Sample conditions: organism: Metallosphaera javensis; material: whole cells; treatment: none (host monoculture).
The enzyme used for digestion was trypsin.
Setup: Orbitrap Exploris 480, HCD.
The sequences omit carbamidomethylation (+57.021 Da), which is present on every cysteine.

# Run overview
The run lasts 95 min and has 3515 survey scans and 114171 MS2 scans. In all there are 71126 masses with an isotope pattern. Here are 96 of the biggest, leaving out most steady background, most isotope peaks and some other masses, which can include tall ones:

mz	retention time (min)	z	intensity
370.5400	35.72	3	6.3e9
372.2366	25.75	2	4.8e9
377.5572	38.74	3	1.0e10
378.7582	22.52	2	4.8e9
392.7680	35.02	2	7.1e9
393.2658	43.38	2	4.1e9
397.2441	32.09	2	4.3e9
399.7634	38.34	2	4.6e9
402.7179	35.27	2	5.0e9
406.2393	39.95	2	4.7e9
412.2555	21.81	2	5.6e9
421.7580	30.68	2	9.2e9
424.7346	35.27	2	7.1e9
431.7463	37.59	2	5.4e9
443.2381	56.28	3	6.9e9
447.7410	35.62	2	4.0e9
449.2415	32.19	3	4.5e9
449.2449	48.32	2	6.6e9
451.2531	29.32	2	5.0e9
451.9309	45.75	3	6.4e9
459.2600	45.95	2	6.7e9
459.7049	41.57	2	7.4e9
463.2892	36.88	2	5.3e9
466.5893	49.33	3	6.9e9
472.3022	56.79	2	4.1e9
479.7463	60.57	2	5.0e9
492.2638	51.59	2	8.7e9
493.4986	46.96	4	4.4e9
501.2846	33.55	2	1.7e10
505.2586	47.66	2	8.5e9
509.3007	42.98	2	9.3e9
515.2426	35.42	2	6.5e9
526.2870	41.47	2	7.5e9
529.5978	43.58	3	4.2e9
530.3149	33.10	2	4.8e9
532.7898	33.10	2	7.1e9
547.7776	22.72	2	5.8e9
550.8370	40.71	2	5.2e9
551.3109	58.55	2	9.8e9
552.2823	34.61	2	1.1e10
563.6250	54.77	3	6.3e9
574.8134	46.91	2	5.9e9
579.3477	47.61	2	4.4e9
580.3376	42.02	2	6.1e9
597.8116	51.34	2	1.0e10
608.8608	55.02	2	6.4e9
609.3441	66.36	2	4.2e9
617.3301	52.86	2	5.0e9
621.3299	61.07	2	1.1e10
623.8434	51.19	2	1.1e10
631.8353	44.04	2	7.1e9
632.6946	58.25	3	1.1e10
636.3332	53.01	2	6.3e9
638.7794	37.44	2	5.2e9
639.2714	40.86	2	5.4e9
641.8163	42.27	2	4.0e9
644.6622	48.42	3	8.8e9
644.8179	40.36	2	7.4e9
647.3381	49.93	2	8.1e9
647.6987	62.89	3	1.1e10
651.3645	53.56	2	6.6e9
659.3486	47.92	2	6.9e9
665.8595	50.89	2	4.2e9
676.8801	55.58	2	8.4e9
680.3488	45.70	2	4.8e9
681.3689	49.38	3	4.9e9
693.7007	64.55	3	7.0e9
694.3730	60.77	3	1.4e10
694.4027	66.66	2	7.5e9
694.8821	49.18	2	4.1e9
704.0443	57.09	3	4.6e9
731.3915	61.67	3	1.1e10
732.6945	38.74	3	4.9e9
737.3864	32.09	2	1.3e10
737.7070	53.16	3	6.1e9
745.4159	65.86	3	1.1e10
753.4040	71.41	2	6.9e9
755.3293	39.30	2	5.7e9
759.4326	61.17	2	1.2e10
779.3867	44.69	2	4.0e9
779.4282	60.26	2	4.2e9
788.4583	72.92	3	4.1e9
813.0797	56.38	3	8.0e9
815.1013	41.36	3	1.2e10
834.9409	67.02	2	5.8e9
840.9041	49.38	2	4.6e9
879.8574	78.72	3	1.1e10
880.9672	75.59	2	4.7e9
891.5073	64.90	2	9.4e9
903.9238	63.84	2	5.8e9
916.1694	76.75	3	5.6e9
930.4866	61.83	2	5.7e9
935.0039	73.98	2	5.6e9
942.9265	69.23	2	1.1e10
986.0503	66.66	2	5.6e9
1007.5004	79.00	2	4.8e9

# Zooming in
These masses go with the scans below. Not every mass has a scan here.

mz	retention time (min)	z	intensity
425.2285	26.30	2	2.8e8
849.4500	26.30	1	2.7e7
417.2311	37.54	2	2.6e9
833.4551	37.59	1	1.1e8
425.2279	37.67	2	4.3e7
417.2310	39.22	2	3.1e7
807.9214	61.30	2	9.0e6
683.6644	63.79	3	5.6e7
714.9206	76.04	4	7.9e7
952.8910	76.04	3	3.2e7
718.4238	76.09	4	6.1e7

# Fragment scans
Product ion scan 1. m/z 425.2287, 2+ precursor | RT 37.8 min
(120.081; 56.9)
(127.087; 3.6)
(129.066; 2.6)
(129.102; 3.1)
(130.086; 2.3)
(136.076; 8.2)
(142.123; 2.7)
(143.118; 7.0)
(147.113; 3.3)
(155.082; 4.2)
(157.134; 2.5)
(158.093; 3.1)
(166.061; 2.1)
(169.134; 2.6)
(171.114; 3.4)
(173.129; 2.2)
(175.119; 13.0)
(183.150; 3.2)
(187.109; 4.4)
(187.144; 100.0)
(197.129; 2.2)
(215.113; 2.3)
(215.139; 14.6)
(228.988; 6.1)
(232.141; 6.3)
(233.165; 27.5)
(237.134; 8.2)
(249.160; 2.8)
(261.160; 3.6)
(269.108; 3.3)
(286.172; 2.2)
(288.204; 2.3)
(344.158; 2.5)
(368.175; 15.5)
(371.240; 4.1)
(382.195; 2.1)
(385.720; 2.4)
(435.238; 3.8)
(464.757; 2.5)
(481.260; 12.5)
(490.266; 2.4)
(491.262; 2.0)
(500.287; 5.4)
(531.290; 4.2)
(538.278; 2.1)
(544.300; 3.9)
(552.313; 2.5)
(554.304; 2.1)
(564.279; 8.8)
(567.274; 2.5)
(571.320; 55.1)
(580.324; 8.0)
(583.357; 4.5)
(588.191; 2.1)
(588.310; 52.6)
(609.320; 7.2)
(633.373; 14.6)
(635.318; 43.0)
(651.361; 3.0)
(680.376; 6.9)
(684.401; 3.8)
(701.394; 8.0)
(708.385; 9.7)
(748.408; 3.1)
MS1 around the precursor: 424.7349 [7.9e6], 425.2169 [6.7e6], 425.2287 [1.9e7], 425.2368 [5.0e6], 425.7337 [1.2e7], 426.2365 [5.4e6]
Top candidate: TLAEM(ox)LR (prob. 0.99)
Ions assigned:
(120.081; 56.9) [none]
(127.087; 3.6) [none]
(129.066; 2.6) [none]
(129.102; 3.1) [none]
(130.086; 2.3) [none]
(136.076; 8.2) [none]
(142.123; 2.7) [none]
(143.118; 7.0) [none]
(147.113; 3.3) [none]
(155.082; 4.2) [none]
(157.134; 2.5) [none]
(158.093; 3.1) [y1-NH3+]
(166.061; 2.1) [none]
(169.134; 2.6) [none]
(171.114; 3.4) [none]
(173.129; 2.2) [none]
(175.119; 13.0) [y1+]
(183.150; 3.2) [none]
(187.109; 4.4) [none]
(187.144; 100.0) [a2+]
(197.129; 2.2) [b2-H2O+]
(215.113; 2.3) [none]
(215.139; 14.6) [b2+]
(228.988; 6.1) [none]
(232.141; 6.3) [none]
(233.165; 27.5) [none]
(237.134; 8.2) [none]
(249.160; 2.8) [none]
(261.160; 3.6) [none]
(269.108; 3.3) [none]
(286.172; 2.2) [b3+]
(288.204; 2.3) [y2+]
(344.158; 2.5) [none]
(368.175; 15.5) [none]
(371.240; 4.1) [y3-CH4SO+]
(382.195; 2.1) [none]
(385.720; 2.4) [none]
(435.238; 3.8) [y3+]
(464.757; 2.5) [none]
(481.260; 12.5) [none]
(490.266; 2.4) [none]
(491.262; 2.0) [none]
(500.287; 5.4) [none]
(531.290; 4.2) [none]
(538.278; 2.1) [none]
(544.300; 3.9) [none]
(552.313; 2.5) [none]
(554.304; 2.1) [none]
(564.279; 8.8) [y4+]
(567.274; 2.5) [none]
(571.320; 55.1) [y5-CH4SO+]
(580.324; 8.0) [none]
(583.357; 4.5) [none]
(588.191; 2.1) [none]
(588.310; 52.6) [none]
(609.320; 7.2) [none]
(633.373; 14.6) [none]
(635.318; 43.0) [y5+]
(651.361; 3.0) [none]
(680.376; 6.9) [none]
(684.401; 3.8) [y6-CH4SO+]
(701.394; 8.0) [none]
(708.385; 9.7) [none]
(748.408; 3.1) [y6+]

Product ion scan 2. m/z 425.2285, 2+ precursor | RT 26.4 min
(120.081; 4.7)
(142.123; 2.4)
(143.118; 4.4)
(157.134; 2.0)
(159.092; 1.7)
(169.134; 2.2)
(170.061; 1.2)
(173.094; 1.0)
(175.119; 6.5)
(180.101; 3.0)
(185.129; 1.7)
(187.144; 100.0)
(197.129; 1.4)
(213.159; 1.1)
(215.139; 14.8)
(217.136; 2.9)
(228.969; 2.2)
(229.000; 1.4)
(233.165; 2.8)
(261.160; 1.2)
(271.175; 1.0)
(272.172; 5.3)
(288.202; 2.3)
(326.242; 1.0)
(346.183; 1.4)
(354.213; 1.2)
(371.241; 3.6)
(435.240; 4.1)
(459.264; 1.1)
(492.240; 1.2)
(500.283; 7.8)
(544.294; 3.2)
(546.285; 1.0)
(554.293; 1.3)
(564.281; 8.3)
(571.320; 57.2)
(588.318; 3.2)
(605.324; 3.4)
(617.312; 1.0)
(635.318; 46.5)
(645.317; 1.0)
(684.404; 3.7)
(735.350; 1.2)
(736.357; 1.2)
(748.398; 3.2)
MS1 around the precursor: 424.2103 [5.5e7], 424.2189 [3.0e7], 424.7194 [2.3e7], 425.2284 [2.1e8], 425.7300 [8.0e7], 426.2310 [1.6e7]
Same precursor as scan 1, but 11 min earlier. Recurring here: that scan's b2+, y1+, y2+, y3+, y4+, y5+ and y6+.
Top candidate: TLAEM(ox)LR (prob. 0.99)
Ions assigned:
(120.081; 4.7) [none]
(142.123; 2.4) [none]
(143.118; 4.4) [none]
(157.134; 2.0) [internal LA-CO]
(159.092; 1.7) [none]
(169.134; 2.2) [none]
(170.061; 1.2) [none]
(173.094; 1.0) [none]
(175.119; 6.5) [y1+]
(180.101; 3.0) [none]
(185.129; 1.7) [internal LA]
(187.144; 100.0) [a2+]
(197.129; 1.4) [b2-H2O+]
(213.159; 1.1) [none]
(215.139; 14.8) [b2+]
(217.136; 2.9) [none]
(228.969; 2.2) [none]
(229.000; 1.4) [none]
(233.165; 2.8) [none]
(261.160; 1.2) [none]
(271.175; 1.0) [y2-NH3+]
(272.172; 5.3) [none]
(288.202; 2.3) [y2+]
(326.242; 1.0) [none]
(346.183; 1.4) [none]
(354.213; 1.2) [none]
(371.241; 3.6) [y3-CH4SO+]
(435.240; 4.1) [y3+]
(459.264; 1.1) [none]
(492.240; 1.2) [none]
(500.283; 7.8) [y4-CH4SO+]
(544.294; 3.2) [none]
(546.285; 1.0) [none]
(554.293; 1.3) [none]
(564.281; 8.3) [y4+]
(571.320; 57.2) [y5-CH4SO+]
(588.318; 3.2) [none]
(605.324; 3.4) [none]
(617.312; 1.0) [y5-H2O+]
(635.318; 46.5) [y5+]
(645.317; 1.0) [none]
(684.404; 3.7) [y6-CH4SO+]
(735.350; 1.2) [none]
(736.357; 1.2) [none]
(748.398; 3.2) [y6+]

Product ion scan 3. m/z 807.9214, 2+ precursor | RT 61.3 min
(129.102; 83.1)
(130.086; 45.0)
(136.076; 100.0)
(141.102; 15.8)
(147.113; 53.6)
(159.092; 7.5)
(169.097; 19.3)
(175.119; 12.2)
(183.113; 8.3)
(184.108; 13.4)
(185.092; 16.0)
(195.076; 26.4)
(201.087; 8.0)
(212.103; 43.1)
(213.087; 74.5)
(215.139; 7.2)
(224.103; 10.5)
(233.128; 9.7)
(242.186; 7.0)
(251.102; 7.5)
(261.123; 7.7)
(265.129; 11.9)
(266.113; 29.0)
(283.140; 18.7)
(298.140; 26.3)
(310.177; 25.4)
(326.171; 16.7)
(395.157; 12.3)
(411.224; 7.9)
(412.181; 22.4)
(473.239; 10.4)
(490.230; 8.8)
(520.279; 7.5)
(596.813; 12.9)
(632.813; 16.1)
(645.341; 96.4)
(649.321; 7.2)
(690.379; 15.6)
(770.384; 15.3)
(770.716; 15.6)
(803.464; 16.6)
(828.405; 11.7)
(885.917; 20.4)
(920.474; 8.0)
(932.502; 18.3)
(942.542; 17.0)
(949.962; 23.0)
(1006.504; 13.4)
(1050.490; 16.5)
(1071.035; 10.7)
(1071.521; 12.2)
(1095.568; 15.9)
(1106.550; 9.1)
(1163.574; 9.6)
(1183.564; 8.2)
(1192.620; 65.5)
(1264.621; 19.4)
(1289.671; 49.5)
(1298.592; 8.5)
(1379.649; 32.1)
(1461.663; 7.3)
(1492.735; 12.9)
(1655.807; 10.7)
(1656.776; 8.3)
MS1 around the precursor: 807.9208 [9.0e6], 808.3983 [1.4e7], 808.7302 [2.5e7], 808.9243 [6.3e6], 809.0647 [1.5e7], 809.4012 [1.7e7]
Top candidate: PDLPPYEISSDLIR (prob. 0.99)
Ions assigned:
(129.102; 83.1) [none]
(130.086; 45.0) [none]
(136.076; 100.0) [Imm-Y]
(141.102; 15.8) [none]
(147.113; 53.6) [none]
(159.092; 7.5) [none]
(169.097; 19.3) [none]
(175.119; 12.2) [y1+]
(183.113; 8.3) [none]
(184.108; 13.4) [none]
(185.092; 16.0) [a2+]
(195.076; 26.4) [b2-H2O+]
(201.087; 8.0) [none]
(212.103; 43.1) [none]
(213.087; 74.5) [b2+]
(215.139; 7.2) [none]
(224.103; 10.5) [none]
(233.128; 9.7) [none]
(242.186; 7.0) [none]
(251.102; 7.5) [none]
(261.123; 7.7) [none]
(265.129; 11.9) [none]
(266.113; 29.0) [none]
(283.140; 18.7) [none]
(298.140; 26.3) [none]
(310.177; 25.4) [none]
(326.171; 16.7) [b3+]
(395.157; 12.3) [none]
(411.224; 7.9) [none]
(412.181; 22.4) [none]
(473.239; 10.4) [none]
(490.230; 8.8) [none]
(520.279; 7.5) [b5+]
(596.813; 12.9) [y10++]
(632.813; 16.1) [none]
(645.341; 96.4) [y11++]
(649.321; 7.2) [none]
(690.379; 15.6) [y6+]
(770.384; 15.3) [none]
(770.716; 15.6) [none]
(803.464; 16.6) [y7+]
(828.405; 11.7) [none]
(885.917; 20.4) [none]
(920.474; 8.0) [none]
(932.502; 18.3) [y8+]
(942.542; 17.0) [none]
(949.962; 23.0) [none]
(1006.504; 13.4) [none]
(1050.490; 16.5) [none]
(1071.035; 10.7) [none]
(1071.521; 12.2) [none]
(1095.568; 15.9) [y9+]
(1106.550; 9.1) [none]
(1163.574; 9.6) [none]
(1183.564; 8.2) [none]
(1192.620; 65.5) [y10+]
(1264.621; 19.4) [none]
(1289.671; 49.5) [y11+]
(1298.592; 8.5) [none]
(1379.649; 32.1) [none]
(1461.663; 7.3) [none]
(1492.735; 12.9) [none]
(1655.807; 10.7) [none]
(1656.776; 8.3) [none]

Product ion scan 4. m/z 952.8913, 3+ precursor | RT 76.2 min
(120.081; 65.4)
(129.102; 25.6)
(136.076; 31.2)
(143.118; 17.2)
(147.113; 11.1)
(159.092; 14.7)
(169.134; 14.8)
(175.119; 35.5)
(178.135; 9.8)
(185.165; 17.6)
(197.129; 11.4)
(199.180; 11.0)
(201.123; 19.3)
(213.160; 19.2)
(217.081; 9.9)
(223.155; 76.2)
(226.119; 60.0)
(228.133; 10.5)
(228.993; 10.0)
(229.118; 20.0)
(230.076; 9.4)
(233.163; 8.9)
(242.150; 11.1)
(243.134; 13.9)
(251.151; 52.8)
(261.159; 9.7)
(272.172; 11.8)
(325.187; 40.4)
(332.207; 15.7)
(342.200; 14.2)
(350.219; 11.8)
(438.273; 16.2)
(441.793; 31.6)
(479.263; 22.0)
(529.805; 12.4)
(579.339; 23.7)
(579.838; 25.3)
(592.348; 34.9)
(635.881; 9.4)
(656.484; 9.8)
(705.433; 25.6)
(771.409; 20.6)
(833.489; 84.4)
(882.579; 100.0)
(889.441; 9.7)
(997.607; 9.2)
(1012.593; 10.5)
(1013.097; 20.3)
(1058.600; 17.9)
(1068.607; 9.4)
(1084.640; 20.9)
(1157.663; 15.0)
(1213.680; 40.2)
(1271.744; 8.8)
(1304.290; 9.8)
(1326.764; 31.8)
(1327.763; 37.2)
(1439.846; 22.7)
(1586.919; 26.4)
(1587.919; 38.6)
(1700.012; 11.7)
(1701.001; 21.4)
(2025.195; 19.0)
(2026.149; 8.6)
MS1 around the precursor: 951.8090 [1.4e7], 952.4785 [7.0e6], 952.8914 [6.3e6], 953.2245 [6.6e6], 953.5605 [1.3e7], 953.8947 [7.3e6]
Top candidate: HIVEILQPQVIFLIESDPELILK(me)R (prob. 0.85)
Ions assigned:
(120.081; 65.4) [Imm-F]
(129.102; 25.6) [none]
(136.076; 31.2) [none]
(143.118; 17.2) [none]
(147.113; 11.1) [none]
(159.092; 14.7) [none]
(169.134; 14.8) [none]
(175.119; 35.5) [y1+]
(178.135; 9.8) [none]
(185.165; 17.6) [internal IV-CO]
(197.129; 11.4) [none]
(199.180; 11.0) [none]
(201.123; 19.3) [internal VE-CO]
(213.160; 19.2) [internal IV]
(217.081; 9.9) [internal ES]
(223.155; 76.2) [a2+]
(226.119; 60.0) [internal QP]
(228.133; 10.5) [internal QV]
(228.993; 10.0) [none]
(229.118; 20.0) [internal VE]
(230.076; 9.4) [none]
(233.163; 8.9) [internal IF-CO]
(242.150; 11.1) [internal LQ]
(243.134; 13.9) [internal EI]
(251.151; 52.8) [b2+]
(261.159; 9.7) [internal IF]
(272.172; 11.8) [none]
(325.187; 40.4) [internal PQV]
(332.207; 15.7) [b3-H2O+]
(342.200; 14.2) [internal IVE]
(350.219; 11.8) [b3+]
(438.273; 16.2) [internal PQVI]
(441.793; 31.6) [y7++]
(479.263; 22.0) [b4+]
(529.805; 12.4) [b9++]
(579.339; 23.7) [b10++]
(579.838; 25.3) [b10++ isotope]
(592.348; 34.9) [b5+]
(635.881; 9.4) [b11++]
(656.484; 9.8) [y5+]
(705.433; 25.6) [b6+]
(771.409; 20.6) [none]
(833.489; 84.4) [b7+]
(882.579; 100.0) [y7+]
(889.441; 9.7) [none]
(997.607; 9.2) [y8+]
(1012.593; 10.5) [y17++]
(1013.097; 20.3) [y17++ isotope]
(1058.600; 17.9) [b9+]
(1068.607; 9.4) [none]
(1084.640; 20.9) [y9+]
(1157.663; 15.0) [b10+]
(1213.680; 40.2) [y10+]
(1271.744; 8.8) [none]
(1304.290; 9.8) [none]
(1326.764; 31.8) [y11+]
(1327.763; 37.2) [y11+ isotope]
(1439.846; 22.7) [y12+]
(1586.919; 26.4) [y13+]
(1587.919; 38.6) [y13+ isotope]
(1700.012; 11.7) [y14+]
(1701.001; 21.4) [y14+ isotope]
(2025.195; 19.0) [none]
(2026.149; 8.6) [none]

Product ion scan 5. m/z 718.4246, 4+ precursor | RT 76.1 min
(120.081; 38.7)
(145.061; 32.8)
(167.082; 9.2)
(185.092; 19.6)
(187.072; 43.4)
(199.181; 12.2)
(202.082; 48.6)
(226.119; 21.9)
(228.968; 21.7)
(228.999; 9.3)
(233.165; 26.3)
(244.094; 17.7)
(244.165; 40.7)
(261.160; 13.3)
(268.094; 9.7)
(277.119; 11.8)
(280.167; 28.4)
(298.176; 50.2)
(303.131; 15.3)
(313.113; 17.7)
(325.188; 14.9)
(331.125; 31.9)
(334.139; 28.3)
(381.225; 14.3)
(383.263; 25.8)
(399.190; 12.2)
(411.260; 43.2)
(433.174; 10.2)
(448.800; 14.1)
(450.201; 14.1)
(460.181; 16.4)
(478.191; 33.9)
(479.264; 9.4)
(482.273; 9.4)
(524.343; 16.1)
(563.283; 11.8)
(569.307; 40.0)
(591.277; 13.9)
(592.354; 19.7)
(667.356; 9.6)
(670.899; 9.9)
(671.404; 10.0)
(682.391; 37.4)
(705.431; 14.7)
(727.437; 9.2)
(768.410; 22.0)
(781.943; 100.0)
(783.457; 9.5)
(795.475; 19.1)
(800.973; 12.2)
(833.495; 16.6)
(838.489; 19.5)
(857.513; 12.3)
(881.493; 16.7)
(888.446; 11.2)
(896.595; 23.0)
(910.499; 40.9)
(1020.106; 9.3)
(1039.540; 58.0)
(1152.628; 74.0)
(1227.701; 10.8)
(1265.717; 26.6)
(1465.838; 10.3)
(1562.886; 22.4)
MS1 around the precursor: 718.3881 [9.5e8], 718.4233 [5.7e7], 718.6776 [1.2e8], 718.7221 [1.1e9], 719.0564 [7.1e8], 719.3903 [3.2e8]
Top candidate: HIVEILQPQVIFLIESDPE(me)LILK(me)R (prob. 0.35)
Ions assigned:
(120.081; 38.7) [Imm-F]
(145.061; 32.8) [none]
(167.082; 9.2) [none]
(185.092; 19.6) [none]
(187.072; 43.4) [none]
(199.181; 12.2) [none]
(202.082; 48.6) [none]
(226.119; 21.9) [none]
(228.968; 21.7) [none]
(228.999; 9.3) [none]
(233.165; 26.3) [none]
(244.094; 17.7) [none]
(244.165; 40.7) [none]
(261.160; 13.3) [none]
(268.094; 9.7) [none]
(277.119; 11.8) [none]
(280.167; 28.4) [none]
(298.176; 50.2) [none]
(303.131; 15.3) [none]
(313.113; 17.7) [none]
(325.188; 14.9) [none]
(331.125; 31.9) [none]
(334.139; 28.3) [none]
(381.225; 14.3) [none]
(383.263; 25.8) [none]
(399.190; 12.2) [none]
(411.260; 43.2) [none]
(433.174; 10.2) [none]
(448.800; 14.1) [y7++]
(450.201; 14.1) [none]
(460.181; 16.4) [none]
(478.191; 33.9) [none]
(479.264; 9.4) [b4+]
(482.273; 9.4) [none]
(524.343; 16.1) [none]
(563.283; 11.8) [none]
(569.307; 40.0) [none]
(591.277; 13.9) [none]
(592.354; 19.7) [b5+]
(667.356; 9.6) [none]
(670.899; 9.9) [y11++]
(671.404; 10.0) [y11++ isotope]
(682.391; 37.4) [none]
(705.431; 14.7) [b6+]
(727.437; 9.2) [y12++]
(768.410; 22.0) [none]
(781.943; 100.0) [none]
(783.457; 9.5) [none]
(795.475; 19.1) [none]
(800.973; 12.2) [y13++]
(833.495; 16.6) [b7+]
(838.489; 19.5) [none]
(857.513; 12.3) [y14++]
(881.493; 16.7) [none]
(888.446; 11.2) [none]
(896.595; 23.0) [y7+]
(910.499; 40.9) [none]
(1020.106; 9.3) [none]
(1039.540; 58.0) [none]
(1152.628; 74.0) [none]
(1227.701; 10.8) [y10+]
(1265.717; 26.6) [none]
(1465.838; 10.3) [none]
(1562.886; 22.4) [none]

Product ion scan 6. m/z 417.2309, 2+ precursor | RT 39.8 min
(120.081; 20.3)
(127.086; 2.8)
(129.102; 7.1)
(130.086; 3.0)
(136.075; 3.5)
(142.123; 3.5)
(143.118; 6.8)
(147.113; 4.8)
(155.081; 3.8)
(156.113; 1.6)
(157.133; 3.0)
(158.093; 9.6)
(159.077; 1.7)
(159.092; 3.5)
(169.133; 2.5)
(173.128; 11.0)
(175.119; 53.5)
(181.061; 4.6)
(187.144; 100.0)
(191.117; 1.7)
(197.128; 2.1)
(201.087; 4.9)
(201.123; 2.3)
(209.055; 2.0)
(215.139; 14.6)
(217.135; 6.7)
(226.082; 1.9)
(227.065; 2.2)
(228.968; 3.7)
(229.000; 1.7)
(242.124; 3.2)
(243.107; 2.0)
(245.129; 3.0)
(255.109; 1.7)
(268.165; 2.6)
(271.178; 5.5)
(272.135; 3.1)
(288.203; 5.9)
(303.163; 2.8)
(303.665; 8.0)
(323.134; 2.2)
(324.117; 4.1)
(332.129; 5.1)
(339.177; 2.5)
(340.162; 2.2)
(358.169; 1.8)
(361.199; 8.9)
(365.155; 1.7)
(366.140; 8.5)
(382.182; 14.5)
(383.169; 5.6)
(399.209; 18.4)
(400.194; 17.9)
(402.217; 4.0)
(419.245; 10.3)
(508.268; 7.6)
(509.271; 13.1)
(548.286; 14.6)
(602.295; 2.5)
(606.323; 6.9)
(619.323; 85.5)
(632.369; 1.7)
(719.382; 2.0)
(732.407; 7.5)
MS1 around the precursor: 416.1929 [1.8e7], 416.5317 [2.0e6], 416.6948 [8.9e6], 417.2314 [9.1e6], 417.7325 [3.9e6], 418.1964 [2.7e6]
Compared with scan 2, the neutral mass is about 16.00 Da lighter. Shared peaks include scan 2's b2+, y1+ and y2+. Moved by the same mass: scan 2's y3+ to 419.245, y4+ to 548.286, y5+ to 619.323, y6+ to 732.407.
Top candidate: TLAEMLR (prob. 0.99)
Ions assigned:
(120.081; 20.3) [none]
(127.086; 2.8) [none]
(129.102; 7.1) [none]
(130.086; 3.0) [none]
(136.075; 3.5) [none]
(142.123; 3.5) [none]
(143.118; 6.8) [none]
(147.113; 4.8) [none]
(155.081; 3.8) [none]
(156.113; 1.6) [none]
(157.133; 3.0) [none]
(158.093; 9.6) [y1-NH3+]
(159.077; 1.7) [none]
(159.092; 3.5) [none]
(169.133; 2.5) [none]
(173.128; 11.0) [none]
(175.119; 53.5) [y1+]
(181.061; 4.6) [none]
(187.144; 100.0) [a2+]
(191.117; 1.7) [none]
(197.128; 2.1) [b2-H2O+]
(201.087; 4.9) [internal AE]
(201.123; 2.3) [none]
(209.055; 2.0) [none]
(215.139; 14.6) [b2+]
(217.135; 6.7) [internal ML-CO]
(226.082; 1.9) [none]
(227.065; 2.2) [none]
(228.968; 3.7) [none]
(229.000; 1.7) [none]
(242.124; 3.2) [none]
(243.107; 2.0) [none]
(245.129; 3.0) [internal ML]
(255.109; 1.7) [none]
(268.165; 2.6) [b3-H2O+]
(271.178; 5.5) [y2-NH3+]
(272.135; 3.1) [none]
(288.203; 5.9) [y2+]
(303.163; 2.8) [none]
(303.665; 8.0) [none]
(323.134; 2.2) [none]
(324.117; 4.1) [none]
(332.129; 5.1) [internal AEM]
(339.177; 2.5) [none]
(340.162; 2.2) [none]
(358.169; 1.8) [none]
(361.199; 8.9) [none]
(365.155; 1.7) [none]
(366.140; 8.5) [none]
(382.182; 14.5) [none]
(383.169; 5.6) [none]
(399.209; 18.4) [none]
(400.194; 17.9) [none]
(402.217; 4.0) [y3-NH3+]
(419.245; 10.3) [y3+]
(508.268; 7.6) [none]
(509.271; 13.1) [none]
(548.286; 14.6) [y4+]
(602.295; 2.5) [y5-NH3+]
(606.323; 6.9) [none]
(619.323; 85.5) [y5+]
(632.369; 1.7) [none]
(719.382; 2.0) [none]
(732.407; 7.5) [y6+]

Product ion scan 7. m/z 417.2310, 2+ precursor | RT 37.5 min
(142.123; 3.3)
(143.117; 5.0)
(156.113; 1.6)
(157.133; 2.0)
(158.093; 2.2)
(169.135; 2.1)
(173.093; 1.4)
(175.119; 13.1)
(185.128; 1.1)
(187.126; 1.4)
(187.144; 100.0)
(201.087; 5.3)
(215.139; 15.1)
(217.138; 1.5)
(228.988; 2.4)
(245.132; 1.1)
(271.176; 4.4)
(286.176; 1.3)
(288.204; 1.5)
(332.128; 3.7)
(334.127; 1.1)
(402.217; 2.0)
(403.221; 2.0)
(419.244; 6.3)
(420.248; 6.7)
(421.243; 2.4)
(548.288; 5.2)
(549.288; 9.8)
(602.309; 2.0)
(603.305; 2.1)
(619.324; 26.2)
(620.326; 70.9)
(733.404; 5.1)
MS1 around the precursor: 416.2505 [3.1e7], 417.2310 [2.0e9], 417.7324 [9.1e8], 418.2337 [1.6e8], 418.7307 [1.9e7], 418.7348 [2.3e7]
Same precursor as scan 6, but 2 min earlier. Shared peaks include that scan's b2+, y1+, y2+, y3+, y4+ and y5+.
Top candidate: TLAEMLR (prob. 0.99)
Ions assigned:
(142.123; 3.3) [none]
(143.117; 5.0) [none]
(156.113; 1.6) [none]
(157.133; 2.0) [internal LA-CO]
(158.093; 2.2) [y1-NH3+]
(169.135; 2.1) [none]
(173.093; 1.4) [internal AE-CO]
(175.119; 13.1) [y1+]
(185.128; 1.1) [internal LA]
(187.126; 1.4) [none]
(187.144; 100.0) [a2+]
(201.087; 5.3) [internal AE]
(215.139; 15.1) [b2+]
(217.138; 1.5) [internal ML-CO]
(228.988; 2.4) [none]
(245.132; 1.1) [internal ML]
(271.176; 4.4) [y2-NH3+]
(286.176; 1.3) [b3+]
(288.204; 1.5) [y2+]
(332.128; 3.7) [internal AEM]
(334.127; 1.1) [none]
(402.217; 2.0) [y3-NH3+]
(403.221; 2.0) [none]
(419.244; 6.3) [y3+]
(420.248; 6.7) [none]
(421.243; 2.4) [none]
(548.288; 5.2) [y4+]
(549.288; 9.8) [none]
(602.309; 2.0) [none]
(603.305; 2.1) [none]
(619.324; 26.2) [y5+]
(620.326; 70.9) [none]
(733.404; 5.1) [none]

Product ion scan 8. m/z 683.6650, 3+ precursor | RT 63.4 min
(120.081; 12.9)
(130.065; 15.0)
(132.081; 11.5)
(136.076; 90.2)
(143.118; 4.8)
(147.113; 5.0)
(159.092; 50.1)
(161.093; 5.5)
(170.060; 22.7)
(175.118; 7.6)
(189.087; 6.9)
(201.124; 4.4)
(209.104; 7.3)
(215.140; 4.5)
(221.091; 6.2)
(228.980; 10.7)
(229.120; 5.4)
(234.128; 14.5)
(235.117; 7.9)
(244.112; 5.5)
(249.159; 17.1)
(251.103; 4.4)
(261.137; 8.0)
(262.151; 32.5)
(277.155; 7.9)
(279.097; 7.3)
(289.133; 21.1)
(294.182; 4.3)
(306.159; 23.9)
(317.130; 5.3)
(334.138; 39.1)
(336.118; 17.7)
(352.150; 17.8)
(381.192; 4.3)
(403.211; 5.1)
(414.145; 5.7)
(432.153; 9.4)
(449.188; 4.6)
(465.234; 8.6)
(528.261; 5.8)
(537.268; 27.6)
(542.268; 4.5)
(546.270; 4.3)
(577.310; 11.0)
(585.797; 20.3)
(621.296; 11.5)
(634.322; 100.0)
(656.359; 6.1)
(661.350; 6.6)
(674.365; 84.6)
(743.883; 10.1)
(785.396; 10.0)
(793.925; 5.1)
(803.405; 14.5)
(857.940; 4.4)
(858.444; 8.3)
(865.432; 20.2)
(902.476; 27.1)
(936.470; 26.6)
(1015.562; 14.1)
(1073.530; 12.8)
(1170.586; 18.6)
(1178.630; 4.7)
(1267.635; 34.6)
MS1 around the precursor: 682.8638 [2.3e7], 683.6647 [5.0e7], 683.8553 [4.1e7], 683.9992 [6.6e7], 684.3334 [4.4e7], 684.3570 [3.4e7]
Top candidate: WFDYGIPPHAGFGMGLQR (prob. 0.99)
Ions assigned:
(120.081; 12.9) [Imm-F]
(130.065; 15.0) [none]
(132.081; 11.5) [none]
(136.076; 90.2) [Imm-Y]
(143.118; 4.8) [none]
(147.113; 5.0) [none]
(159.092; 50.1) [Imm-W]
(161.093; 5.5) [none]
(170.060; 22.7) [none]
(175.118; 7.6) [y1+]
(189.087; 6.9) [none]
(201.124; 4.4) [none]
(209.104; 7.3) [internal HA]
(215.140; 4.5) [none]
(221.091; 6.2) [internal YG]
(228.980; 10.7) [none]
(229.120; 5.4) [none]
(234.128; 14.5) [none]
(235.117; 7.9) [internal PH]
(244.112; 5.5) [none]
(249.159; 17.1) [none]
(251.103; 4.4) [internal DY-CO]
(261.137; 8.0) [none]
(262.151; 32.5) [none]
(277.155; 7.9) [none]
(279.097; 7.3) [internal DY]
(289.133; 21.1) [none]
(294.182; 4.3) [none]
(306.159; 23.9) [a2+]
(317.130; 5.3) [none]
(334.138; 39.1) [none]
(336.118; 17.7) [internal DYG]
(352.150; 17.8) [none]
(381.192; 4.3) [none]
(403.211; 5.1) [internal PPHA]
(414.145; 5.7) [none]
(432.153; 9.4) [none]
(449.188; 4.6) [b3+]
(465.234; 8.6) [none]
(528.261; 5.8) [none]
(537.268; 27.6) [y10++]
(542.268; 4.5) [none]
(546.270; 4.3) [none]
(577.310; 11.0) [none]
(585.797; 20.3) [y11++]
(621.296; 11.5) [b11++]
(634.322; 100.0) [y12++]
(656.359; 6.1) [none]
(661.350; 6.6) [y6+]
(674.365; 84.6) [none]
(743.883; 10.1) [none]
(785.396; 10.0) [none]
(793.925; 5.1) [none]
(803.405; 14.5) [none]
(857.940; 4.4) [none]
(858.444; 8.3) [none]
(865.432; 20.2) [y8+]
(902.476; 27.1) [none]
(936.470; 26.6) [y9+]
(1015.562; 14.1) [none]
(1073.530; 12.8) [y10+]
(1170.586; 18.6) [y11+]
(1178.630; 4.7) [none]
(1267.635; 34.6) [y12+]
Further peaks fit a co-eluting peptide: STYIVEPPWFK [z=2] - 147.113: y1+; 189.087: b2+; 294.182: y2+; 352.150: b3+; 465.234: b4+; 577.310: y4+; 674.365: y5+; 803.405: y6+; 902.476: y7+; 1015.562: y8+; 1178.630: y9+

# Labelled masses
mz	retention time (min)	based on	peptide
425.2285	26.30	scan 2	TLAEM(ox)LR
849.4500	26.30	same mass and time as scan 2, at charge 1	TLAEM(ox)LR
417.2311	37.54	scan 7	TLAEMLR
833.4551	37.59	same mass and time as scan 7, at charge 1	TLAEMLR
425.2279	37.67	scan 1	TLAEM(ox)LR
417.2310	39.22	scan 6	TLAEMLR
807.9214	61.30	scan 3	PDLPPYEISSDLIR
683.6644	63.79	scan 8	WFDYGIPPHAGFGMGLQR
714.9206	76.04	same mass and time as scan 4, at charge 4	HIVEILQPQVIFLIESDPELILK(me)R
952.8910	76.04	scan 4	HIVEILQPQVIFLIESDPELILK(me)R
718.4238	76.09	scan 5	HIVEILQPQVIFLIESDPE(me)LILK(me)R (only a guess)